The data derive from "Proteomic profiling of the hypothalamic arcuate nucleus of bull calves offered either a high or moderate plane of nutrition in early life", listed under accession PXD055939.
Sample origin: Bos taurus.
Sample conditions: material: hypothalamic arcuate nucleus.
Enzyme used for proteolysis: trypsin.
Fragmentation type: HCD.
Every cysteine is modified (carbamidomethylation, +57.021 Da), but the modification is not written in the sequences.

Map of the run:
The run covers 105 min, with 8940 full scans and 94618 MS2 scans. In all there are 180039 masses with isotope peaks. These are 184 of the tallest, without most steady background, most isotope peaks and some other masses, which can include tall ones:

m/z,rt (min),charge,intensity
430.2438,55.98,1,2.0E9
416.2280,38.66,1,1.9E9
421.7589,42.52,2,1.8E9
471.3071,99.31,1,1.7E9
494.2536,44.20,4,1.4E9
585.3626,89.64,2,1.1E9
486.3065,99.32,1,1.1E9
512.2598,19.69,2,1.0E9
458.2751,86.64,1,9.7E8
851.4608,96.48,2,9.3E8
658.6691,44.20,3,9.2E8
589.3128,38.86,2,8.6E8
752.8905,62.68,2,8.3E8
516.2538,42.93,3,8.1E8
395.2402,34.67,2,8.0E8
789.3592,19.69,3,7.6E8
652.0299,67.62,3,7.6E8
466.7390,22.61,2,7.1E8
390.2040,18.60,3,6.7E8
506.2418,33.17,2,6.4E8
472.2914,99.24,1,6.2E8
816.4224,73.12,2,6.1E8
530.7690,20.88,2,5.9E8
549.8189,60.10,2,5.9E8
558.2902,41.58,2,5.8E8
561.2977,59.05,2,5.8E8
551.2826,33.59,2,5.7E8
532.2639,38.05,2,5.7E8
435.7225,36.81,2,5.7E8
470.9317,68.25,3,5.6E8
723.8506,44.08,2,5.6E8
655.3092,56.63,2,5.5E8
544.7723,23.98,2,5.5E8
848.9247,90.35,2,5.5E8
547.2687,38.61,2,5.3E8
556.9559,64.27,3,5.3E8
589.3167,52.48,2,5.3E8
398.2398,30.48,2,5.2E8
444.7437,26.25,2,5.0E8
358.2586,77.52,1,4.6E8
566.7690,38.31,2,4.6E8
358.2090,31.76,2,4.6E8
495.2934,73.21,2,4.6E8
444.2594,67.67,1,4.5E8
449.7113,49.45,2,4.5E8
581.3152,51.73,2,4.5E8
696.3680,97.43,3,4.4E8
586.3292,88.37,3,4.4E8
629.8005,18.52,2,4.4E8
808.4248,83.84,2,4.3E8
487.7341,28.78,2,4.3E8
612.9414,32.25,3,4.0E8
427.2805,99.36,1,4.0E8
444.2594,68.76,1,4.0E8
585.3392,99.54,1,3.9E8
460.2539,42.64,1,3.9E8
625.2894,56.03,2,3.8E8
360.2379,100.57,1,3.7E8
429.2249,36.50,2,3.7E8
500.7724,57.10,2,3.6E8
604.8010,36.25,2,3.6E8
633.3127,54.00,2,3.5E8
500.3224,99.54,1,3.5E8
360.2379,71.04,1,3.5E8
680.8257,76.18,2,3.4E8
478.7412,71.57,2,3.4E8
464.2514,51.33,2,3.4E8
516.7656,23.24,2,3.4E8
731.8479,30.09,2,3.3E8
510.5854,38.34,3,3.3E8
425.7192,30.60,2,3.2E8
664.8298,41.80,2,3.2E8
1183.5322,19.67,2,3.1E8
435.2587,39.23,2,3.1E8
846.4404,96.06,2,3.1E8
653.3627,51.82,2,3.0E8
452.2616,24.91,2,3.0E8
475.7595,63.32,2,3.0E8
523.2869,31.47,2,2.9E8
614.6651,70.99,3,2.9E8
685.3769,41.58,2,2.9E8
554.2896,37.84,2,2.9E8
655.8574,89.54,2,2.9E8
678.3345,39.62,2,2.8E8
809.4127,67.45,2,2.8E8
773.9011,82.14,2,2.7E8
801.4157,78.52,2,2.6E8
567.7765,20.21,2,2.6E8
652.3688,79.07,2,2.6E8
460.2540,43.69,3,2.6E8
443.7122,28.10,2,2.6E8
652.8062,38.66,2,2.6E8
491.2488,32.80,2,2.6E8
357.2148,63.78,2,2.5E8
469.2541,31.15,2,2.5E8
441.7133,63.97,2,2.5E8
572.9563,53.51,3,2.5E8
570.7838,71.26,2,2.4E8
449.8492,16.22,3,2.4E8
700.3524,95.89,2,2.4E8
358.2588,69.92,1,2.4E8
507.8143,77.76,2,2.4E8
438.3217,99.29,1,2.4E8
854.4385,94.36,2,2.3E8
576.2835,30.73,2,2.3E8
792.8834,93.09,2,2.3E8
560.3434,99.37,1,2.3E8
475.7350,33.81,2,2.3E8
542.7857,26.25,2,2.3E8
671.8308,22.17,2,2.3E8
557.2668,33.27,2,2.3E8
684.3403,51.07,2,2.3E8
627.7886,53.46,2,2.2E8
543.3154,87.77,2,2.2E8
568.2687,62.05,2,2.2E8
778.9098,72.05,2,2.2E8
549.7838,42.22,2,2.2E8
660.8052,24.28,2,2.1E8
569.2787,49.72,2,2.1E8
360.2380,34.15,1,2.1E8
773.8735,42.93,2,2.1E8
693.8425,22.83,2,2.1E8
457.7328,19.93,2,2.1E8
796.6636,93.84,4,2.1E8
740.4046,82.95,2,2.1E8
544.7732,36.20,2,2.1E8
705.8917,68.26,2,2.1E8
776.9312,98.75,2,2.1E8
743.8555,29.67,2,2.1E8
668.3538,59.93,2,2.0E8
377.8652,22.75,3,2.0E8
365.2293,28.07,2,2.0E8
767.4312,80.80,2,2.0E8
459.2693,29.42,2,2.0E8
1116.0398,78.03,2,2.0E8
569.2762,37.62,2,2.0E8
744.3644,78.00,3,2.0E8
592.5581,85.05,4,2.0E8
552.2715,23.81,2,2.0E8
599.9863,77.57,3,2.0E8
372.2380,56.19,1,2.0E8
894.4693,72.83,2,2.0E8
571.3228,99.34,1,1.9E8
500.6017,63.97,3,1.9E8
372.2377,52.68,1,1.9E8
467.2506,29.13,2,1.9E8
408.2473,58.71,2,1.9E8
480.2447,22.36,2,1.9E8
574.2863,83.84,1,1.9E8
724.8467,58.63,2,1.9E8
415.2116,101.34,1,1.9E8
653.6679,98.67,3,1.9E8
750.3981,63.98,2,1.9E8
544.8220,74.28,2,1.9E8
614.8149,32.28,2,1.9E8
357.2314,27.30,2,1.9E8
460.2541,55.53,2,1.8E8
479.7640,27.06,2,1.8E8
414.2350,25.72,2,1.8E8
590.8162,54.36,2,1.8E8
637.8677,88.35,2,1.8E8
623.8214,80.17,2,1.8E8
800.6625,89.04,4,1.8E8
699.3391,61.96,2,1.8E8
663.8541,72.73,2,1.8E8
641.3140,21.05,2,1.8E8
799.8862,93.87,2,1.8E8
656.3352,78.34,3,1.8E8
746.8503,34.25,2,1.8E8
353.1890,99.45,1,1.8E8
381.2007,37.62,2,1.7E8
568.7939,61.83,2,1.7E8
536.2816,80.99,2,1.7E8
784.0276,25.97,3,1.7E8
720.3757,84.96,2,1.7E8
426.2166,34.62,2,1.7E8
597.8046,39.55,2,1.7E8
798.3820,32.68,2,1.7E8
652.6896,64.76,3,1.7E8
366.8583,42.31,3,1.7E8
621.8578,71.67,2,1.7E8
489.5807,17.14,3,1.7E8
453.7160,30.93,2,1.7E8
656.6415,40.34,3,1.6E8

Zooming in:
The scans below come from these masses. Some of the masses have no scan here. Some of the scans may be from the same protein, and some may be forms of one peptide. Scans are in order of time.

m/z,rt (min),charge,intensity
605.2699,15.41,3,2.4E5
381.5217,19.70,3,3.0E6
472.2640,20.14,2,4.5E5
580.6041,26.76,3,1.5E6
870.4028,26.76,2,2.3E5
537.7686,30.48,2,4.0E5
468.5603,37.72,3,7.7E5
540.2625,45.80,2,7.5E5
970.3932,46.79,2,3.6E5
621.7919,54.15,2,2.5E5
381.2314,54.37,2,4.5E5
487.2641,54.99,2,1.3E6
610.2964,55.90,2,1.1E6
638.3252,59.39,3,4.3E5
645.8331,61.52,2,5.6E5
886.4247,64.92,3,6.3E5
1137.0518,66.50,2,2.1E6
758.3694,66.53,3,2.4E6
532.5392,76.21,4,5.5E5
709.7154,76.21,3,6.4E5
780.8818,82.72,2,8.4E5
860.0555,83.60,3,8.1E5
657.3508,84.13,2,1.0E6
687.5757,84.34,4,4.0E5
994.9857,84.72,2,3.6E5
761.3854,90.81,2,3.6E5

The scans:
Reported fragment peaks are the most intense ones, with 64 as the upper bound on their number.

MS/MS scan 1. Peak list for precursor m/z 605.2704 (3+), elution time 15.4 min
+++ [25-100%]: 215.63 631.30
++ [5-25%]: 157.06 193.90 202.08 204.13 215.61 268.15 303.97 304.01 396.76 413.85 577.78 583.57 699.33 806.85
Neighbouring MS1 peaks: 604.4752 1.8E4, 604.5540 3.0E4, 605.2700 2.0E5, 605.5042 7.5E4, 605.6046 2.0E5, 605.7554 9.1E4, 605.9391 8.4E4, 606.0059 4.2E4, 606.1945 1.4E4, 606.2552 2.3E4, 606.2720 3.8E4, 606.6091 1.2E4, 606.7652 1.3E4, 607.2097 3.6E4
Call: SNSQENVEASHPSQDGK
Match confidence: good, 90%
Also possible: -
From: Amyloid beta protein binding family A member 1 (APBA1, F1MYC3)
Peak annotations:
ion	m/z
b2	202.08
y2	204.13
y11²⁺	577.78
y6	631.30
y13²⁺	699.33

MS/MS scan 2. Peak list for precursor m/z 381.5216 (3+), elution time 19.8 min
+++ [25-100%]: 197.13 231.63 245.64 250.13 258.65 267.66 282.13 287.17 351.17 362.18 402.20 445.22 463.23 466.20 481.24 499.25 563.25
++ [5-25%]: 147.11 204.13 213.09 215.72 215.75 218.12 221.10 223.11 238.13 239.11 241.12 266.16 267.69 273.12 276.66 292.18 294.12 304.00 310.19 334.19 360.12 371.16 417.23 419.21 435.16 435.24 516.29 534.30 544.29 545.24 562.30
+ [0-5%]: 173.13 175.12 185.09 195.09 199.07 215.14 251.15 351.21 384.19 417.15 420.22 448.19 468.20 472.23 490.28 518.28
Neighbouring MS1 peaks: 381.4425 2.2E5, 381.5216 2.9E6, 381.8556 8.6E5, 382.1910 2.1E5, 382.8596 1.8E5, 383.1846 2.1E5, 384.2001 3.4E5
Call: EIHTVPDM[Oxidation]GK
Match confidence: firm, 99%
Also possible: -
From: Serine/threonine-protein phosphatase 2A activator (PTPA, Q2KJ44)
Peak annotations:
ion	m/z
y1	147.11
y2	204.13
a2	215.14
b4²⁺	241.12
y5-CH4SO²⁺	250.13
y5-H2O²⁺	273.12
y5²⁺	282.13
y3-CH4SO	287.17
y3	351.17
internal PDM[Oxidation]	360.12
b3-H2O	362.18
y4-CH4SO	402.20
internal HTVP	435.24
y4-H2O	448.19
b4-H2O	463.23
y4	466.20
b4	481.24
y5-CH4SO	499.25
y5-H2O	545.24
b5-H2O	562.30
y5	563.25

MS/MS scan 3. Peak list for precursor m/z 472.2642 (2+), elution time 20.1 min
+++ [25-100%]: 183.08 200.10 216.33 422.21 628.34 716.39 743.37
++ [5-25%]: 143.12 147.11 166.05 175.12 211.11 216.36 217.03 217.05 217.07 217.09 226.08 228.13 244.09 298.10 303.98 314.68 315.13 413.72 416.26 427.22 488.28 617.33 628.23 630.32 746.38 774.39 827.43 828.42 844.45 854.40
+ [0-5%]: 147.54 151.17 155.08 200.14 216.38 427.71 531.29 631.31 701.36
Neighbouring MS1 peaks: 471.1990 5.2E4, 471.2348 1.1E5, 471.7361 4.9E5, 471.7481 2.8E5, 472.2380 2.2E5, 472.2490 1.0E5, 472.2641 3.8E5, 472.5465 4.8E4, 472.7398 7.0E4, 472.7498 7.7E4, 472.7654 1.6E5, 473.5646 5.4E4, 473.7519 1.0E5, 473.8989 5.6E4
Call: VQVENQVK
Match confidence: firm, 98%
Also possible: -
From: Integrin beta (ITGB8, F1MVW3)
Peak annotations:
ion	m/z
y1	147.11
a2	200.14
b2-NH3	211.11
b2	228.13
y7-H2O²⁺	413.72
y4	488.28
y5	617.33
y6	716.39
y7-NH3	827.43
y7	844.45

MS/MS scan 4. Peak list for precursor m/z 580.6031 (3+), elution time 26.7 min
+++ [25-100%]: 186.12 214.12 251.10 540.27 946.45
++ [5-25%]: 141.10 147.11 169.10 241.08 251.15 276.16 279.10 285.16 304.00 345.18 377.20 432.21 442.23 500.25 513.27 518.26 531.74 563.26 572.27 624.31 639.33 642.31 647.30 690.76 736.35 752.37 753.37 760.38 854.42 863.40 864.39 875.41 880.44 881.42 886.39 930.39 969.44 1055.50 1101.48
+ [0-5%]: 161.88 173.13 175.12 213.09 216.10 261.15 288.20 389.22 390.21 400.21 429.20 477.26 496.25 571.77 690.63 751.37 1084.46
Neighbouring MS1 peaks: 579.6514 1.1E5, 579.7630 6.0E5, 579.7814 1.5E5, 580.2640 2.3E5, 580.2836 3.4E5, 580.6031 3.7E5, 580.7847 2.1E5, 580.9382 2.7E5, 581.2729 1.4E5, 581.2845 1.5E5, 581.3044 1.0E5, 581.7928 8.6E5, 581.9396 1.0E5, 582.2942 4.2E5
Call: KTDPAEEDTNVYTEK
Match confidence: firm, 99%
Also possible: -
From: Syndecan-2 (SDC2, Q58DD4)
Peak annotations:
ion	m/z
y1	147.11
y2	276.16
b3	345.18
y3	377.20
b4	442.23
b5	513.27
y4	540.27
b6-H2O	624.31
y5	639.33
b6	642.31
y6-NH3	736.35
y6	753.37
y7	854.42
b8	886.39
y8	969.44
b10-NH3	1084.46
b10	1101.48

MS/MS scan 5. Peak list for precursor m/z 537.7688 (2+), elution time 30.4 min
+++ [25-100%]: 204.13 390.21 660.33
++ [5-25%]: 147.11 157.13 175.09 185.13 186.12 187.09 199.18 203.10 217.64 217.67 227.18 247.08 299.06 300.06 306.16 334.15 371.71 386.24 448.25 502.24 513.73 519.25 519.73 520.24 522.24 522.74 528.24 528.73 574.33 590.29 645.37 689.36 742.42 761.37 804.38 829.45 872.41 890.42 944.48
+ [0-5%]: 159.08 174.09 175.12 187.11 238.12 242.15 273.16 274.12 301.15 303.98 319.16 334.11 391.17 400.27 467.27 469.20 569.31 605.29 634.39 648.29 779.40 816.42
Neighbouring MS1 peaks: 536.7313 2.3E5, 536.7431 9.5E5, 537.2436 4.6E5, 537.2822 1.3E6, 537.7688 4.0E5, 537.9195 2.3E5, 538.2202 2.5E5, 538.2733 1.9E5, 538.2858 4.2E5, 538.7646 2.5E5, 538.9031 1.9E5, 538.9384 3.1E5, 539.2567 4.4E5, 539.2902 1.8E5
Call: AIEIEEENK
Match confidence: good, 90%
Also possible: -
From: Prolactin (PRL, P01239)
Peak annotations:
ion	m/z
y1	147.11
a2	157.13
b2	185.13
y8²⁺	502.24
y5	648.29
y6	761.37
y7-H2O	872.41
y7	890.42

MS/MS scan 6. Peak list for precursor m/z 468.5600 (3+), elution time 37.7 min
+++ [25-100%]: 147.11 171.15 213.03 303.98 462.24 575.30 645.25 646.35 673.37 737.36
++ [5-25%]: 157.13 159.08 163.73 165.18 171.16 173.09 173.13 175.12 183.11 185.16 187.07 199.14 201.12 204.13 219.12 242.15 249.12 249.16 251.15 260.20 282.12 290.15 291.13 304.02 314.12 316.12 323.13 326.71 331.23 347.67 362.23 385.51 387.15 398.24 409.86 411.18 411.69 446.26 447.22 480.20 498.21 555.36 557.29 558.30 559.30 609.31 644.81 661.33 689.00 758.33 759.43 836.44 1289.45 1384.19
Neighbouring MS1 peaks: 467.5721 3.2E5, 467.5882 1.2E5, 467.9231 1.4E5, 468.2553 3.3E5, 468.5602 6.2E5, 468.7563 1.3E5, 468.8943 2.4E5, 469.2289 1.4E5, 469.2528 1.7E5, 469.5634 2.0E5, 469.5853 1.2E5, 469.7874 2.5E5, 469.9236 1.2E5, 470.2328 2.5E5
Call: LHCSM[Oxidation]LAEDAIK
Match confidence: firm, 99%
Also possible: -
From: Iron-sulfur cluster assembly enzyme ISCU (ISCU, A0AAA9SIA1)
Peak annotations:
ion	m/z
y1	147.11
b2	251.15
y2	260.20
b5-H2O²⁺	314.12
internal AED	316.12
b5²⁺	323.13
y3	331.23
internal AEDA	387.15
b3	411.18
y4	446.26
b4-H2O	480.20
b4	498.21
y5-H2O	557.29
y5	575.30
b5	645.25
y6	646.35
b6	758.33
y7	759.43

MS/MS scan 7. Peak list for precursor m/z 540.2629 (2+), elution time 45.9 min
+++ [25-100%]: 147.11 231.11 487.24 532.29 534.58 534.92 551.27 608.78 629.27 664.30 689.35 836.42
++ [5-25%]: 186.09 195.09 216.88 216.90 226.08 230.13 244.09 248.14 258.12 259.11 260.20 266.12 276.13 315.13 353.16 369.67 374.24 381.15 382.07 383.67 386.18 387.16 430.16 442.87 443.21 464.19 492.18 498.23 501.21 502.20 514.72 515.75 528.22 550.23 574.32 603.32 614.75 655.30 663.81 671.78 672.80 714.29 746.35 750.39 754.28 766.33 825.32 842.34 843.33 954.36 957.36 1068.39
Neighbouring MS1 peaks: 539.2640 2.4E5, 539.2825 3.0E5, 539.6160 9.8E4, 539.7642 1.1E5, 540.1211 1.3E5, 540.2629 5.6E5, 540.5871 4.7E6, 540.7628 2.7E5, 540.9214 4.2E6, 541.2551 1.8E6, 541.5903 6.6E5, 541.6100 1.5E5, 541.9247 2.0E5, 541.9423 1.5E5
Call: EAEFAPYPR
Match confidence: good, 90%
Also possible: -
From: Amyloid beta protein binding family A member 1 (APBA1, F1MYC3)
Peak annotations:
ion	m/z
y4	532.29
y5	603.32
y6	750.39
Probably mixed in: QFQDAGHFDAENIK (3+, m/z 540.59): y1 147.11, y2 260.20, b2 276.13, y3 374.24, y5 574.32, y6 689.35, y7 836.42

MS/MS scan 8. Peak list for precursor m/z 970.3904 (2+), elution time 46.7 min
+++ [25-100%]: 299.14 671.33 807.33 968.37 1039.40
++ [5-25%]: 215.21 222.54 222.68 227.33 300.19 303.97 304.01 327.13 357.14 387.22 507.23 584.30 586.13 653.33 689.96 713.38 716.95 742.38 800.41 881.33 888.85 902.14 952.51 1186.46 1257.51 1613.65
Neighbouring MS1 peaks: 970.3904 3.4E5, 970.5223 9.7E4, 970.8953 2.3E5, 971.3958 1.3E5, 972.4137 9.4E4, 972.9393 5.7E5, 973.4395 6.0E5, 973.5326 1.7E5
Call: YYPSGDAFASGSDDATCR
Match confidence: good, 90%
Also possible: -
From: Guanine nucleotide-binding protein subunit beta-5 (GNB5, A0A3S5ZPL0)
Peak annotations:
ion	m/z
a2	299.14
b2	327.13
internal PSGD	357.14
y4	507.23
y16²⁺	807.33
y8	881.33
y17²⁺	888.85
y9	968.37
y10	1039.40
y11	1186.46
y12	1257.51
y16	1613.65

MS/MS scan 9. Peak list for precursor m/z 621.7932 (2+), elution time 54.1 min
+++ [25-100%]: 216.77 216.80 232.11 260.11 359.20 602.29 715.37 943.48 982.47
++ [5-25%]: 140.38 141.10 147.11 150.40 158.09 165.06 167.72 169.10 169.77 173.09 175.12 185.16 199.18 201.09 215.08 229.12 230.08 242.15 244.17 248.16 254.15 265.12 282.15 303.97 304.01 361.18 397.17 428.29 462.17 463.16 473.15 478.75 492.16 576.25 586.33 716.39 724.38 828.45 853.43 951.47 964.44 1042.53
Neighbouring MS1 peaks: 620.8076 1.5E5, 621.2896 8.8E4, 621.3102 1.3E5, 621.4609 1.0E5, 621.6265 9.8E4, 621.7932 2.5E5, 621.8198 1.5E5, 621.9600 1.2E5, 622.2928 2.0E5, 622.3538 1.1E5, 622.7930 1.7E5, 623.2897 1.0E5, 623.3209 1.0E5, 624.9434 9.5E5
Call: CVEETFLDTK with an M+1 precursor
Match confidence: firm, 99%
Also possible: -
From: Integrin beta (ITGB8, F1MVW3)
Peak annotations:
ion	m/z
y1	147.11
a2	232.11
y2	248.16
b2	260.11
y7	853.43
y8	982.47

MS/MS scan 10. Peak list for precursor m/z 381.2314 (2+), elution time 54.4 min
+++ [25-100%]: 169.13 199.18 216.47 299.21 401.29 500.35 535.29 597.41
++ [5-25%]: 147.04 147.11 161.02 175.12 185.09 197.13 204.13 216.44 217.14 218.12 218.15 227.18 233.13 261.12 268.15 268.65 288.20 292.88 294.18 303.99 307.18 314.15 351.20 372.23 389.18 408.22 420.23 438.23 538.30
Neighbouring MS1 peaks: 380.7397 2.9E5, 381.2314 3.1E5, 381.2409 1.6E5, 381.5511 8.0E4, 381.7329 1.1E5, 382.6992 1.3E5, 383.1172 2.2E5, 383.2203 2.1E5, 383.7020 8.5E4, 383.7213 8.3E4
Call: LLPSFGK
Match confidence: firm, 98%
Also possible: -
From: AMP deaminase (AMPD3, E1BA23)
Peak annotations:
ion	m/z
y1	147.11
a2	199.18
y2	204.13
b2	227.18
y5²⁺	268.15
y3	351.20
precursor-H2O²⁺	372.23
internal PSFG	389.18
y4-H2O	420.23
y4	438.23
y5	535.29

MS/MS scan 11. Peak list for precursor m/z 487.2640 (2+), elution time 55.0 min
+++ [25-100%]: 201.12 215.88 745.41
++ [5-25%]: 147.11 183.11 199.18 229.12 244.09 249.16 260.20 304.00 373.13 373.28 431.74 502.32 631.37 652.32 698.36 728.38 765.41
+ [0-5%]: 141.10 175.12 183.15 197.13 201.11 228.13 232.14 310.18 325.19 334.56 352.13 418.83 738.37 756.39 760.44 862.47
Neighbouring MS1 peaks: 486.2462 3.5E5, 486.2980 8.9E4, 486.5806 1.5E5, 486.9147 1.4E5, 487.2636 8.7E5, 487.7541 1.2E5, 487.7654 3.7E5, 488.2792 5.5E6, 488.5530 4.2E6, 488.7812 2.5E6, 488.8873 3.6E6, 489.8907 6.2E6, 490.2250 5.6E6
Call: DLNEELLK
Match confidence: firm, 99%
Also possible: -
From: 3-oxoacyl-[acyl-carrier-protein] reductase (CBR4, A4IFA7)
Peak annotations:
ion	m/z
y1	147.11
a2	201.12
internal LN	228.13
b2	229.12
internal NE	244.09
y2	260.20
internal NEE	373.13
y3	373.28
y4	502.32
y5	631.37
y6-NH3	728.38
y6	745.41

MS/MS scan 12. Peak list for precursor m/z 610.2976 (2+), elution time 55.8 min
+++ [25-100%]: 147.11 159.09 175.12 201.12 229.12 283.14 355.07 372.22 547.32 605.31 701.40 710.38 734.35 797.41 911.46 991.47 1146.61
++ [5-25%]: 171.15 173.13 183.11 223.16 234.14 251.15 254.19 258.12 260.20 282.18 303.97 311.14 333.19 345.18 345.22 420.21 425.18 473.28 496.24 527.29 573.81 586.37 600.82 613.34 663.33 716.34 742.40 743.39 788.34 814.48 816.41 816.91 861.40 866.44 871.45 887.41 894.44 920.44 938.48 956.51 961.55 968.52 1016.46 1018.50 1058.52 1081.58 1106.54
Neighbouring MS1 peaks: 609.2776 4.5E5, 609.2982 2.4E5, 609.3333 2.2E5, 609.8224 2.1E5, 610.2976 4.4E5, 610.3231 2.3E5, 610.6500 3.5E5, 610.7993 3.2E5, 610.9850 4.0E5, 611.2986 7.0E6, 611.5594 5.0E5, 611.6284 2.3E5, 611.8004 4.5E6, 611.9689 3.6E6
Call: EVAWELEESK
Match confidence: firm, 99%
Also possible: -
From: AMP deaminase (AMPD3, E1BA23)
Peak annotations:
ion	m/z
y1	147.11
immonium W	159.09
a2	201.12
b2	229.12
y2	234.14
y3-H2O	345.18
y8²⁺	496.24
y5	605.31
y6-H2O	716.34
y6	734.35
y7	920.44
y8	991.47

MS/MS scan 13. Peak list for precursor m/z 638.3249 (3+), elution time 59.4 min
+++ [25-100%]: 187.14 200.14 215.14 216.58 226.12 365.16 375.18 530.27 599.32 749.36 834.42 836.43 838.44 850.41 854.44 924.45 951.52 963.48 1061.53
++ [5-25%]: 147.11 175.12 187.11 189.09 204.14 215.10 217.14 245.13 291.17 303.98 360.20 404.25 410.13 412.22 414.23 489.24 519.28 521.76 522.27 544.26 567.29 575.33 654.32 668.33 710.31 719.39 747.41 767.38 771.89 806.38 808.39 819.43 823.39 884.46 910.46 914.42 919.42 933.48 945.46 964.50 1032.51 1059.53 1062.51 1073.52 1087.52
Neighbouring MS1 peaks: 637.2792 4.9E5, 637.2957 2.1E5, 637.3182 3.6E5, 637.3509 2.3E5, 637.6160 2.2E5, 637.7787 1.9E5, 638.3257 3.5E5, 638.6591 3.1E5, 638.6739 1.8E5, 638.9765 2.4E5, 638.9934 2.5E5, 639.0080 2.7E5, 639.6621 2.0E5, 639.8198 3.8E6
Call: STQHLSLSPQDSIDISGK
Match confidence: firm, 99%
Also possible: -
From: Cordon-bleu WH2 repeat protein like 1 (COBLL1, A0A3Q1NNE9)
Peak annotations:
ion	m/z
y1	147.11
y2-NH3	187.11
b2	189.09
y2	204.14
y3	291.17
y7²⁺	360.20
y4	404.25
y5	519.28
y10-NH3²⁺	521.76
y10²⁺	530.27
b5	567.29
b6	654.32
y7	719.39
y8	834.42
b8-H2O	836.43
b8	854.44
b9-H2O	933.48
y9-NH3	945.46
y10	1059.53
b10-H2O	1061.53
b10-NH3	1062.51
Probably mixed in: AGAKPDQIGIITPYEGQR (3+, m/z 638.67): y1 175.12, y4 489.24, b7 668.33, y6 749.36, b9 838.44, y7 850.41, b10 951.52

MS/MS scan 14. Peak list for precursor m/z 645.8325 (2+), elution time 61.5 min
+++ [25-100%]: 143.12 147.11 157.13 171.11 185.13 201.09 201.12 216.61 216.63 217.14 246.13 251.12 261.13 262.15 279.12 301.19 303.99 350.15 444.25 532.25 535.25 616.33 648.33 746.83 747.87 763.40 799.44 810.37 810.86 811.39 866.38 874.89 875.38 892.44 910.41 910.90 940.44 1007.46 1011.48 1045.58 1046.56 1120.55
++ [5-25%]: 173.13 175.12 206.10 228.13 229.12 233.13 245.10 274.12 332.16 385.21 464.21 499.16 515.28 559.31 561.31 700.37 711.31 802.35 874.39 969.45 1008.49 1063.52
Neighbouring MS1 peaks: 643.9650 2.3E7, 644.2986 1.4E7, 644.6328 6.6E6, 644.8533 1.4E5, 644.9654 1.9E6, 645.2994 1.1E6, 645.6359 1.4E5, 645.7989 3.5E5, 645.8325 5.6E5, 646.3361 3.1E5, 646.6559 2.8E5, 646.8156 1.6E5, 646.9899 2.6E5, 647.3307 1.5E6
Call: AVLDEFTAPAEK
Match confidence: firm, 99%
Also possible: -
From: NEDD4-binding protein 1 (N4BP1, A0A3Q1ME40)
Peak annotations:
ion	m/z
a2	143.12
y1	147.11
b2	171.11
y4	444.25
y5	515.28
y6	616.33
y7	763.40
y8	892.44
y9	1007.46
y10	1120.55

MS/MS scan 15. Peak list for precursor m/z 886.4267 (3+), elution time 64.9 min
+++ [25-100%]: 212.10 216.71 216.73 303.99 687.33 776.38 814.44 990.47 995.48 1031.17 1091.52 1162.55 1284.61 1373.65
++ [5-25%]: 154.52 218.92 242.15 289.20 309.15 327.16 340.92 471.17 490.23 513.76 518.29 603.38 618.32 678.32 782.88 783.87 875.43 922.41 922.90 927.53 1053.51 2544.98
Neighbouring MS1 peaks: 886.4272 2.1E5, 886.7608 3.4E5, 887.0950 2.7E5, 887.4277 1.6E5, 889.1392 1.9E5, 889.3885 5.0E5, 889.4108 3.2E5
Call: PTQYKPVPDEEPNATDVEETLER
Match confidence: firm, 99%
Also possible: -
From: Tropomodulin-1 (TMOD1, A0JNC0)
Peak annotations:
ion	m/z
internal PN	212.10
b3-H2O	309.15
b3	327.16
internal PDEE	471.17
b4	490.23
b9²⁺	513.76
y4	518.29
b5	618.32
y12-H2O²⁺	678.32
y12²⁺	687.33
y6	776.38
b14²⁺	783.87
b7	814.44
y7	875.43
y16²⁺	922.41
y8	990.47
y9	1091.52
y10	1162.55
b11	1284.61
y12	1373.65

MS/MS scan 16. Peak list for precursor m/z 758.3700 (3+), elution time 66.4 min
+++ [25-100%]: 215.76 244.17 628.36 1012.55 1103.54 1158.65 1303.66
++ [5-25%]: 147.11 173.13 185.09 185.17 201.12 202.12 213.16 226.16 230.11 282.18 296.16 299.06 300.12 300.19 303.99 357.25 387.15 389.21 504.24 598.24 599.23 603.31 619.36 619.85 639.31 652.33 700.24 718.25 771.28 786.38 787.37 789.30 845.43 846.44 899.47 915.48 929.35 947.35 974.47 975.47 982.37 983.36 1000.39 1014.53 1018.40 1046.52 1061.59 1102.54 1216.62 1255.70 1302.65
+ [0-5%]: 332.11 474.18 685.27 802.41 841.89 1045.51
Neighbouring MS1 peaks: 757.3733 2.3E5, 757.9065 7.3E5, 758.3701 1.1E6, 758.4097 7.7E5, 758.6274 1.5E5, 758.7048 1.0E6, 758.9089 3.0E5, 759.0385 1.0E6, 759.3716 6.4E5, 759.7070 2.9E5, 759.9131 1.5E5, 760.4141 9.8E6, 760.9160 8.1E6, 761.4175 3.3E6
Call: QTPSDSSEDAPPTTQNFIIPK
Match confidence: good, 90%
Also possible: -
From: Serine/threonine-protein phosphatase 2A activator (PTPA, Q2KJ44)
Peak annotations:
ion	m/z
y1	147.11
internal PS	185.09
a2	202.12
y2-H2O	226.16
b2	230.11
y2	244.17
internal PPT	296.16
internal PSD	300.12
internal SED	332.11
y3	357.25
internal PSDS	387.15
internal PSDSS	474.18
b6-H2O	598.24
b6-NH3	599.23
y11-H2O²⁺	619.36
y11-NH3²⁺	619.85
y11²⁺	628.36
internal PPTTQN	639.31
b7-H2O	685.27
b9-H2O	929.35
b9	947.35
b10-H2O	1000.39
b10	1018.40
y9	1061.59
y10	1158.65
y11	1255.70
Probably mixed in: LVSIGAEEIVDGNAK (2+, m/z 757.91): b2 213.16, b3 300.19, y4 389.21, y5 504.24, y6 603.31, y8 845.43, y9 974.47, y10 1045.51, y11 1102.54, y13 1302.65

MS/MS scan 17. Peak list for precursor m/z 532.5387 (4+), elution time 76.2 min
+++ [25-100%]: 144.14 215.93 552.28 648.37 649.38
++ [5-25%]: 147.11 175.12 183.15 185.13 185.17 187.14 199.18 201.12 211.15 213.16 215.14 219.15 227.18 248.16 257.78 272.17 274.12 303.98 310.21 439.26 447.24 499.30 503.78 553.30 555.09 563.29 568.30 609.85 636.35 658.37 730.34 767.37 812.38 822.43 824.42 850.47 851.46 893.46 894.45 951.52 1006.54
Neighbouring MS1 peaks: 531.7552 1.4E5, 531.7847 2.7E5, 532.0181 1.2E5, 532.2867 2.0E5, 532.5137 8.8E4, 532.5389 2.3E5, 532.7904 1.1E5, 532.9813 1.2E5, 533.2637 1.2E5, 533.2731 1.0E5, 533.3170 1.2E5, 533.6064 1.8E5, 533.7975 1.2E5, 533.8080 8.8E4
Call: AHTLEPYPLVIAGEHNIPR
Match confidence: firm, 99%
Also possible: -
From: Gamma-glutamylaminecyclotransferase (GGACT, Q0VFX9)
Peak annotations:
ion	m/z
y1	175.12
y2	272.17
internal PLV	310.21
y12³⁺	439.26
y8²⁺	447.24
y4	499.30
y9²⁺	503.78
b5	552.28
y10²⁺	553.30
y11²⁺	609.85
y5	636.35
y12-H2O²⁺	649.38
y12²⁺	658.37
b7	812.38
y7	822.43
y8	893.46
y17-NH3²⁺	951.52
y9	1006.54

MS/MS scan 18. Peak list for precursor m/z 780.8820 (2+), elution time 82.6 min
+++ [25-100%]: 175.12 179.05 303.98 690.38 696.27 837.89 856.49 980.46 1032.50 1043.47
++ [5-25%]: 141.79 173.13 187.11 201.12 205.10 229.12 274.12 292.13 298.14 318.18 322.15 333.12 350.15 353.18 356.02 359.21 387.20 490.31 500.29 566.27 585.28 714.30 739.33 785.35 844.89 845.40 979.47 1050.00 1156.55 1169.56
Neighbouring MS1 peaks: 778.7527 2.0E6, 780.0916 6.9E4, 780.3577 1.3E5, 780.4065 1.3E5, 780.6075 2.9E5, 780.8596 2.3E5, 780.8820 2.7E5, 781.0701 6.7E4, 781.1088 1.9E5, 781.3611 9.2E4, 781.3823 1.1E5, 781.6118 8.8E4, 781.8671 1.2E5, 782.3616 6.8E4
Call: FGSLLPIHPVM[Oxidation]SSC
Match confidence: good, 90%
Also possible: -
From: Serine/threonine-protein phosphatase 2A activator (PTPA, Q2KJ44)
Peak annotations:
ion	m/z
y1	179.05
b2	205.10
b3-H2O	274.12
b3	292.13
b4-H2O	387.20
b5-H2O	500.29
y6	696.27
y9-CH4SO	979.47
y9	1043.47
y10	1156.55

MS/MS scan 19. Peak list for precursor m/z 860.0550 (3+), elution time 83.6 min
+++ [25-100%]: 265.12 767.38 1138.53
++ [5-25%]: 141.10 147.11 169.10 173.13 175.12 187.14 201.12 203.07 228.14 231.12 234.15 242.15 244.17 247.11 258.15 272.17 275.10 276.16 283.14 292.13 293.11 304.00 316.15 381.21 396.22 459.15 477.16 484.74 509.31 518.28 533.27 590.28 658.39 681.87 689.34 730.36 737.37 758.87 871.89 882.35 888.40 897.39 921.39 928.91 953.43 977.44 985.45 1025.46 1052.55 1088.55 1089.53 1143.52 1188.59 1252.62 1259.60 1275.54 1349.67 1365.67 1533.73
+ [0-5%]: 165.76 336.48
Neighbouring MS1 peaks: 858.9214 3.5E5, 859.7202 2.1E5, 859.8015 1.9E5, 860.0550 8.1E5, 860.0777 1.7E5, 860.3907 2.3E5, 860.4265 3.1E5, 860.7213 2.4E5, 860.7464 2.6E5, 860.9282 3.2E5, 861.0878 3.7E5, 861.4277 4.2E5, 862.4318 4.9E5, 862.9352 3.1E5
Call: EYSDLLNTQDM[Oxidation]YNDDLIHFSK with an M+1 precursor
Match confidence: good, 90%
Also possible: -
From: Amyloid beta protein binding family A member 1 (APBA1, F1MYC3)
Peak annotations:
ion	m/z
y1	147.11
y2	234.15
a2	265.12
b2-H2O	275.10
b2	293.11
internal SDL	316.15
y3	381.21
b4-H2O	477.16
y4	518.28
y14²⁺	871.89
y15²⁺	928.91
y16²⁺	985.45
y9	1088.55

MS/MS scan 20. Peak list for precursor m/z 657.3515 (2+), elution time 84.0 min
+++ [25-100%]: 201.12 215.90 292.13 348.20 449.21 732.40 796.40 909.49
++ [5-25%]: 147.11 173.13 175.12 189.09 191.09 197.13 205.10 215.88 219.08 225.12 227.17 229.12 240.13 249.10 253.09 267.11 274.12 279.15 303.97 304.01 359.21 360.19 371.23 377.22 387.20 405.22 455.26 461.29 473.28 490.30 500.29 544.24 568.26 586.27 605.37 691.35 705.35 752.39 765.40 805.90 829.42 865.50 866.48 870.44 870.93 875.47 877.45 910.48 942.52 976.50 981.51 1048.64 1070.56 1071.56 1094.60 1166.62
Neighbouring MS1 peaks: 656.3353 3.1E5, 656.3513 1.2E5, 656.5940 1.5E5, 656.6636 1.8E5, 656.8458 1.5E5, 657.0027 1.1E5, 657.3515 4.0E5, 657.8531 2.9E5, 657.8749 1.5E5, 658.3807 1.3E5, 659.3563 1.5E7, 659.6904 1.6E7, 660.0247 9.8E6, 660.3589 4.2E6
Relative to scan 18, the neutral mass is about 247.06 Da lighter. Shared peaks include that scan's b2 and b3. Shifted by that mass: scan 18's y6 to 449.21 (y4 here), y9 to 796.40 (y7 here), y10 to 909.49 (y8 here).
Call: FGSLLPIHPVM[Oxidation]S
Match confidence: good, 90%
Also possible: FGSLLPIHP[Oxidation]VMS [speculative, 10%]
Positional isomers that this scan does not fully resolve.
From: Serine/threonine-protein phosphatase 2A activator (PTPA, Q2KJ44)
Peak annotations for the leading candidate:
ion	m/z
y2-CH4SO	189.09
b2	205.10
y2	253.09
b3-H2O	274.12
b3	292.13
internal PIH	348.20
internal GSLL	371.23
a4	377.22
b4-H2O	387.20
b4	405.22
y4	449.21
internal LPIH	461.29
b5-H2O	500.29
y5-H2O	568.26
y5	586.27
y7-CH4SO	732.40
y7	796.40
b8	865.50
y8	909.49
y11	1166.62

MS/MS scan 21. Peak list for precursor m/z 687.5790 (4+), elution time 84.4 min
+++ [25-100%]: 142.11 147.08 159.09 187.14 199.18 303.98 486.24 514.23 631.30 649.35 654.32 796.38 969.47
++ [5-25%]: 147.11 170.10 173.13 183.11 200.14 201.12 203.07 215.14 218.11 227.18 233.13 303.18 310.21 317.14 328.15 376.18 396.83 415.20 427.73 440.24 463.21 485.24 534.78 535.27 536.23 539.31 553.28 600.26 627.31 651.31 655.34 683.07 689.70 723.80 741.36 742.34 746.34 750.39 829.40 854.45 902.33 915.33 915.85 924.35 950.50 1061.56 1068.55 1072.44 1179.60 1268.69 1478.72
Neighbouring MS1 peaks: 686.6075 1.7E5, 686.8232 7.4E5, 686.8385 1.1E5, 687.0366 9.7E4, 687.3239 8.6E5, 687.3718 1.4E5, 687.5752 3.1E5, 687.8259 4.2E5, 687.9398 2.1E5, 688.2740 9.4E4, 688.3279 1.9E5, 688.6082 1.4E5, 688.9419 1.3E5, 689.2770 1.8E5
Call: QVFDSLHM[Oxidation]DPYDLTVDSLDVHAGR with an M+1 precursor
Match confidence: good, 85%
Also possible: -
From: AMP deaminase (AMPD3, E1BA23)
Peak annotations:
ion	m/z
a2	200.14
y3	303.18
y8²⁺	427.73
y4	440.24
y9²⁺	485.24
y10²⁺	534.78
b9-H2O²⁺	536.23
y5	539.31
y15³⁺	553.28
y6	654.32
precursor-NH3⁴⁺	683.07
b12-H2O²⁺	723.80
y7-NH3	750.39
y15²⁺	829.40
y8	854.45
y9	969.47
y10	1068.55
b9-NH3	1072.44

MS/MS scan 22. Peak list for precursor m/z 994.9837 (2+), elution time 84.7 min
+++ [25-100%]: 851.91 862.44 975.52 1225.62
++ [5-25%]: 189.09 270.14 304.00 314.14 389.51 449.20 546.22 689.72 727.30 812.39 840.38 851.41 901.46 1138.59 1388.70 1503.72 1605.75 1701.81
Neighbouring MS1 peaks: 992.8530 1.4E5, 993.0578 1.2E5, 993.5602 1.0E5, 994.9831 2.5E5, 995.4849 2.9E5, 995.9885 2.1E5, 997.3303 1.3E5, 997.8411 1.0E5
Call: TSVPTDYSYLPENSFIR
Match confidence: firm, 99%
Also possible: -
From: Focadhesin (FOCAD, A0A3Q1MN26)
Peak annotations:
ion	m/z
b2	189.09
b3-H2O	270.14
internal PTD	314.14
internal PTDYSY	727.30
y14²⁺	851.41
y14²⁺ M+1	851.91
y7	862.44
y8	975.52
y9	1138.59
y10	1225.62
y11	1388.70
y12	1503.72
y14	1701.81

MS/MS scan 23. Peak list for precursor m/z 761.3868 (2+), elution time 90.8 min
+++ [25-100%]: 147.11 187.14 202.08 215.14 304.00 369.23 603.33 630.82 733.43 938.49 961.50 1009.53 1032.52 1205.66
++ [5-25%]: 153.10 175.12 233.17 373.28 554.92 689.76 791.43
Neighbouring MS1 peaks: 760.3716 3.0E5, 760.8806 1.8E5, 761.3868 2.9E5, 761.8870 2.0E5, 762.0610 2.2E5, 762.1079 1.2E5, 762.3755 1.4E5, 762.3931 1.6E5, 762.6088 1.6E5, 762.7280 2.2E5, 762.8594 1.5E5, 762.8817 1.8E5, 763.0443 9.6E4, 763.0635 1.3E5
Call: SNDPVAFALAEM[Oxidation]LK
Match confidence: good, 90%
Also possible: -
From: Tropomodulin-1 (TMOD1, A0JNC0)
Peak annotations:
ion	m/z
y1	147.11
b2	202.08
y11²⁺	603.33
y7	791.43
y8	938.49
y9	1009.53
y11	1205.66

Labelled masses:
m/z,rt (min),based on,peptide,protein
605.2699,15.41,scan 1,SNSQENVEASHPSQDGK,APBA1
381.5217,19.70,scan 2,EIHTVPDM[Oxidation]GK,PTPA
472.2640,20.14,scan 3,VQVENQVK,ITGB8
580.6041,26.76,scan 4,KTDPAEEDTNVYTEK,SDC2
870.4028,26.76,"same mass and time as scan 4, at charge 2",KTDPAEEDTNVYTEK,SDC2
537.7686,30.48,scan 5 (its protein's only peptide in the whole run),AIEIEEENK,PRL (rests on one peptide)
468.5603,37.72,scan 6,LHCSM[Oxidation]LAEDAIK,ISCU
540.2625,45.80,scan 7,EAEFAPYPR,APBA1
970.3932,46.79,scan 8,YYPSGDAFASGSDDATCR,GNB5
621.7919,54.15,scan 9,CVEETFLDTK with an M+1 precursor,ITGB8
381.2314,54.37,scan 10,LLPSFGK,AMPD3
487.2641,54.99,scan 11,DLNEELLK,CBR4
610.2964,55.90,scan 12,EVAWELEESK,AMPD3
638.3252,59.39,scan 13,STQHLSLSPQDSIDISGK,COBLL1
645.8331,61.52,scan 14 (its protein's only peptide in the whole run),AVLDEFTAPAEK,N4BP1 (rests on one peptide)
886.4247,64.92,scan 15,PTQYKPVPDEEPNATDVEETLER,TMOD1
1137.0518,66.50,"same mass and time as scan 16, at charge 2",QTPSDSSEDAPPTTQNFIIPK,PTPA
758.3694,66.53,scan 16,QTPSDSSEDAPPTTQNFIIPK,PTPA
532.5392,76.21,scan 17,AHTLEPYPLVIAGEHNIPR,GGACT
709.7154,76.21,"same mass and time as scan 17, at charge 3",AHTLEPYPLVIAGEHNIPR,GGACT
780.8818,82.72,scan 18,FGSLLPIHPVM[Oxidation]SSC,PTPA
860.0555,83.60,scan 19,EYSDLLNTQDM[Oxidation]YNDDLIHFSK with an M+1 precursor,APBA1
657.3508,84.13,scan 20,FGSLLPIHPVM[Oxidation]S (site uncertain),PTPA
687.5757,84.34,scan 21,QVFDSLHM[Oxidation]DPYDLTVDSLDVHAGR with an M+1 precursor,AMPD3
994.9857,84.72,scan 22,TSVPTDYSYLPENSFIR,FOCAD
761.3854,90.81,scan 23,SNDPVAFALAEM[Oxidation]LK,TMOD1

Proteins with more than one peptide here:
- Scans 1, 7 and 19: 3 peptides of Amyloid beta protein binding family A member 1 (APBA1, F1MYC3). These scans cover residues 254-262, 564-580 and 628-648 of its 835 residues.
- Scans 2, 16, 18 and 20: 4 peptides of Serine/threonine-protein phosphatase 2A activator (PTPA, Q2KJ44). These scans cover residues 7-27, 29-38 and 311-324 of its 324 residues.
- Scans 3 and 9: 2 peptides of Integrin beta (ITGB8, F1MVW3). These scans cover residues 389-396 and 480-489 of its 767 residues.
- Scans 10, 12 and 21: 3 peptides of AMP deaminase (AMPD3, E1BA23). These scans cover residues 366-389, 432-441 and 494-500 of its 776 residues.
- Scans 15 and 23: 2 peptides of Tropomodulin-1 (TMOD1, A0JNC0). These scans cover residues 167-189 and 236-249 of its 359 residues.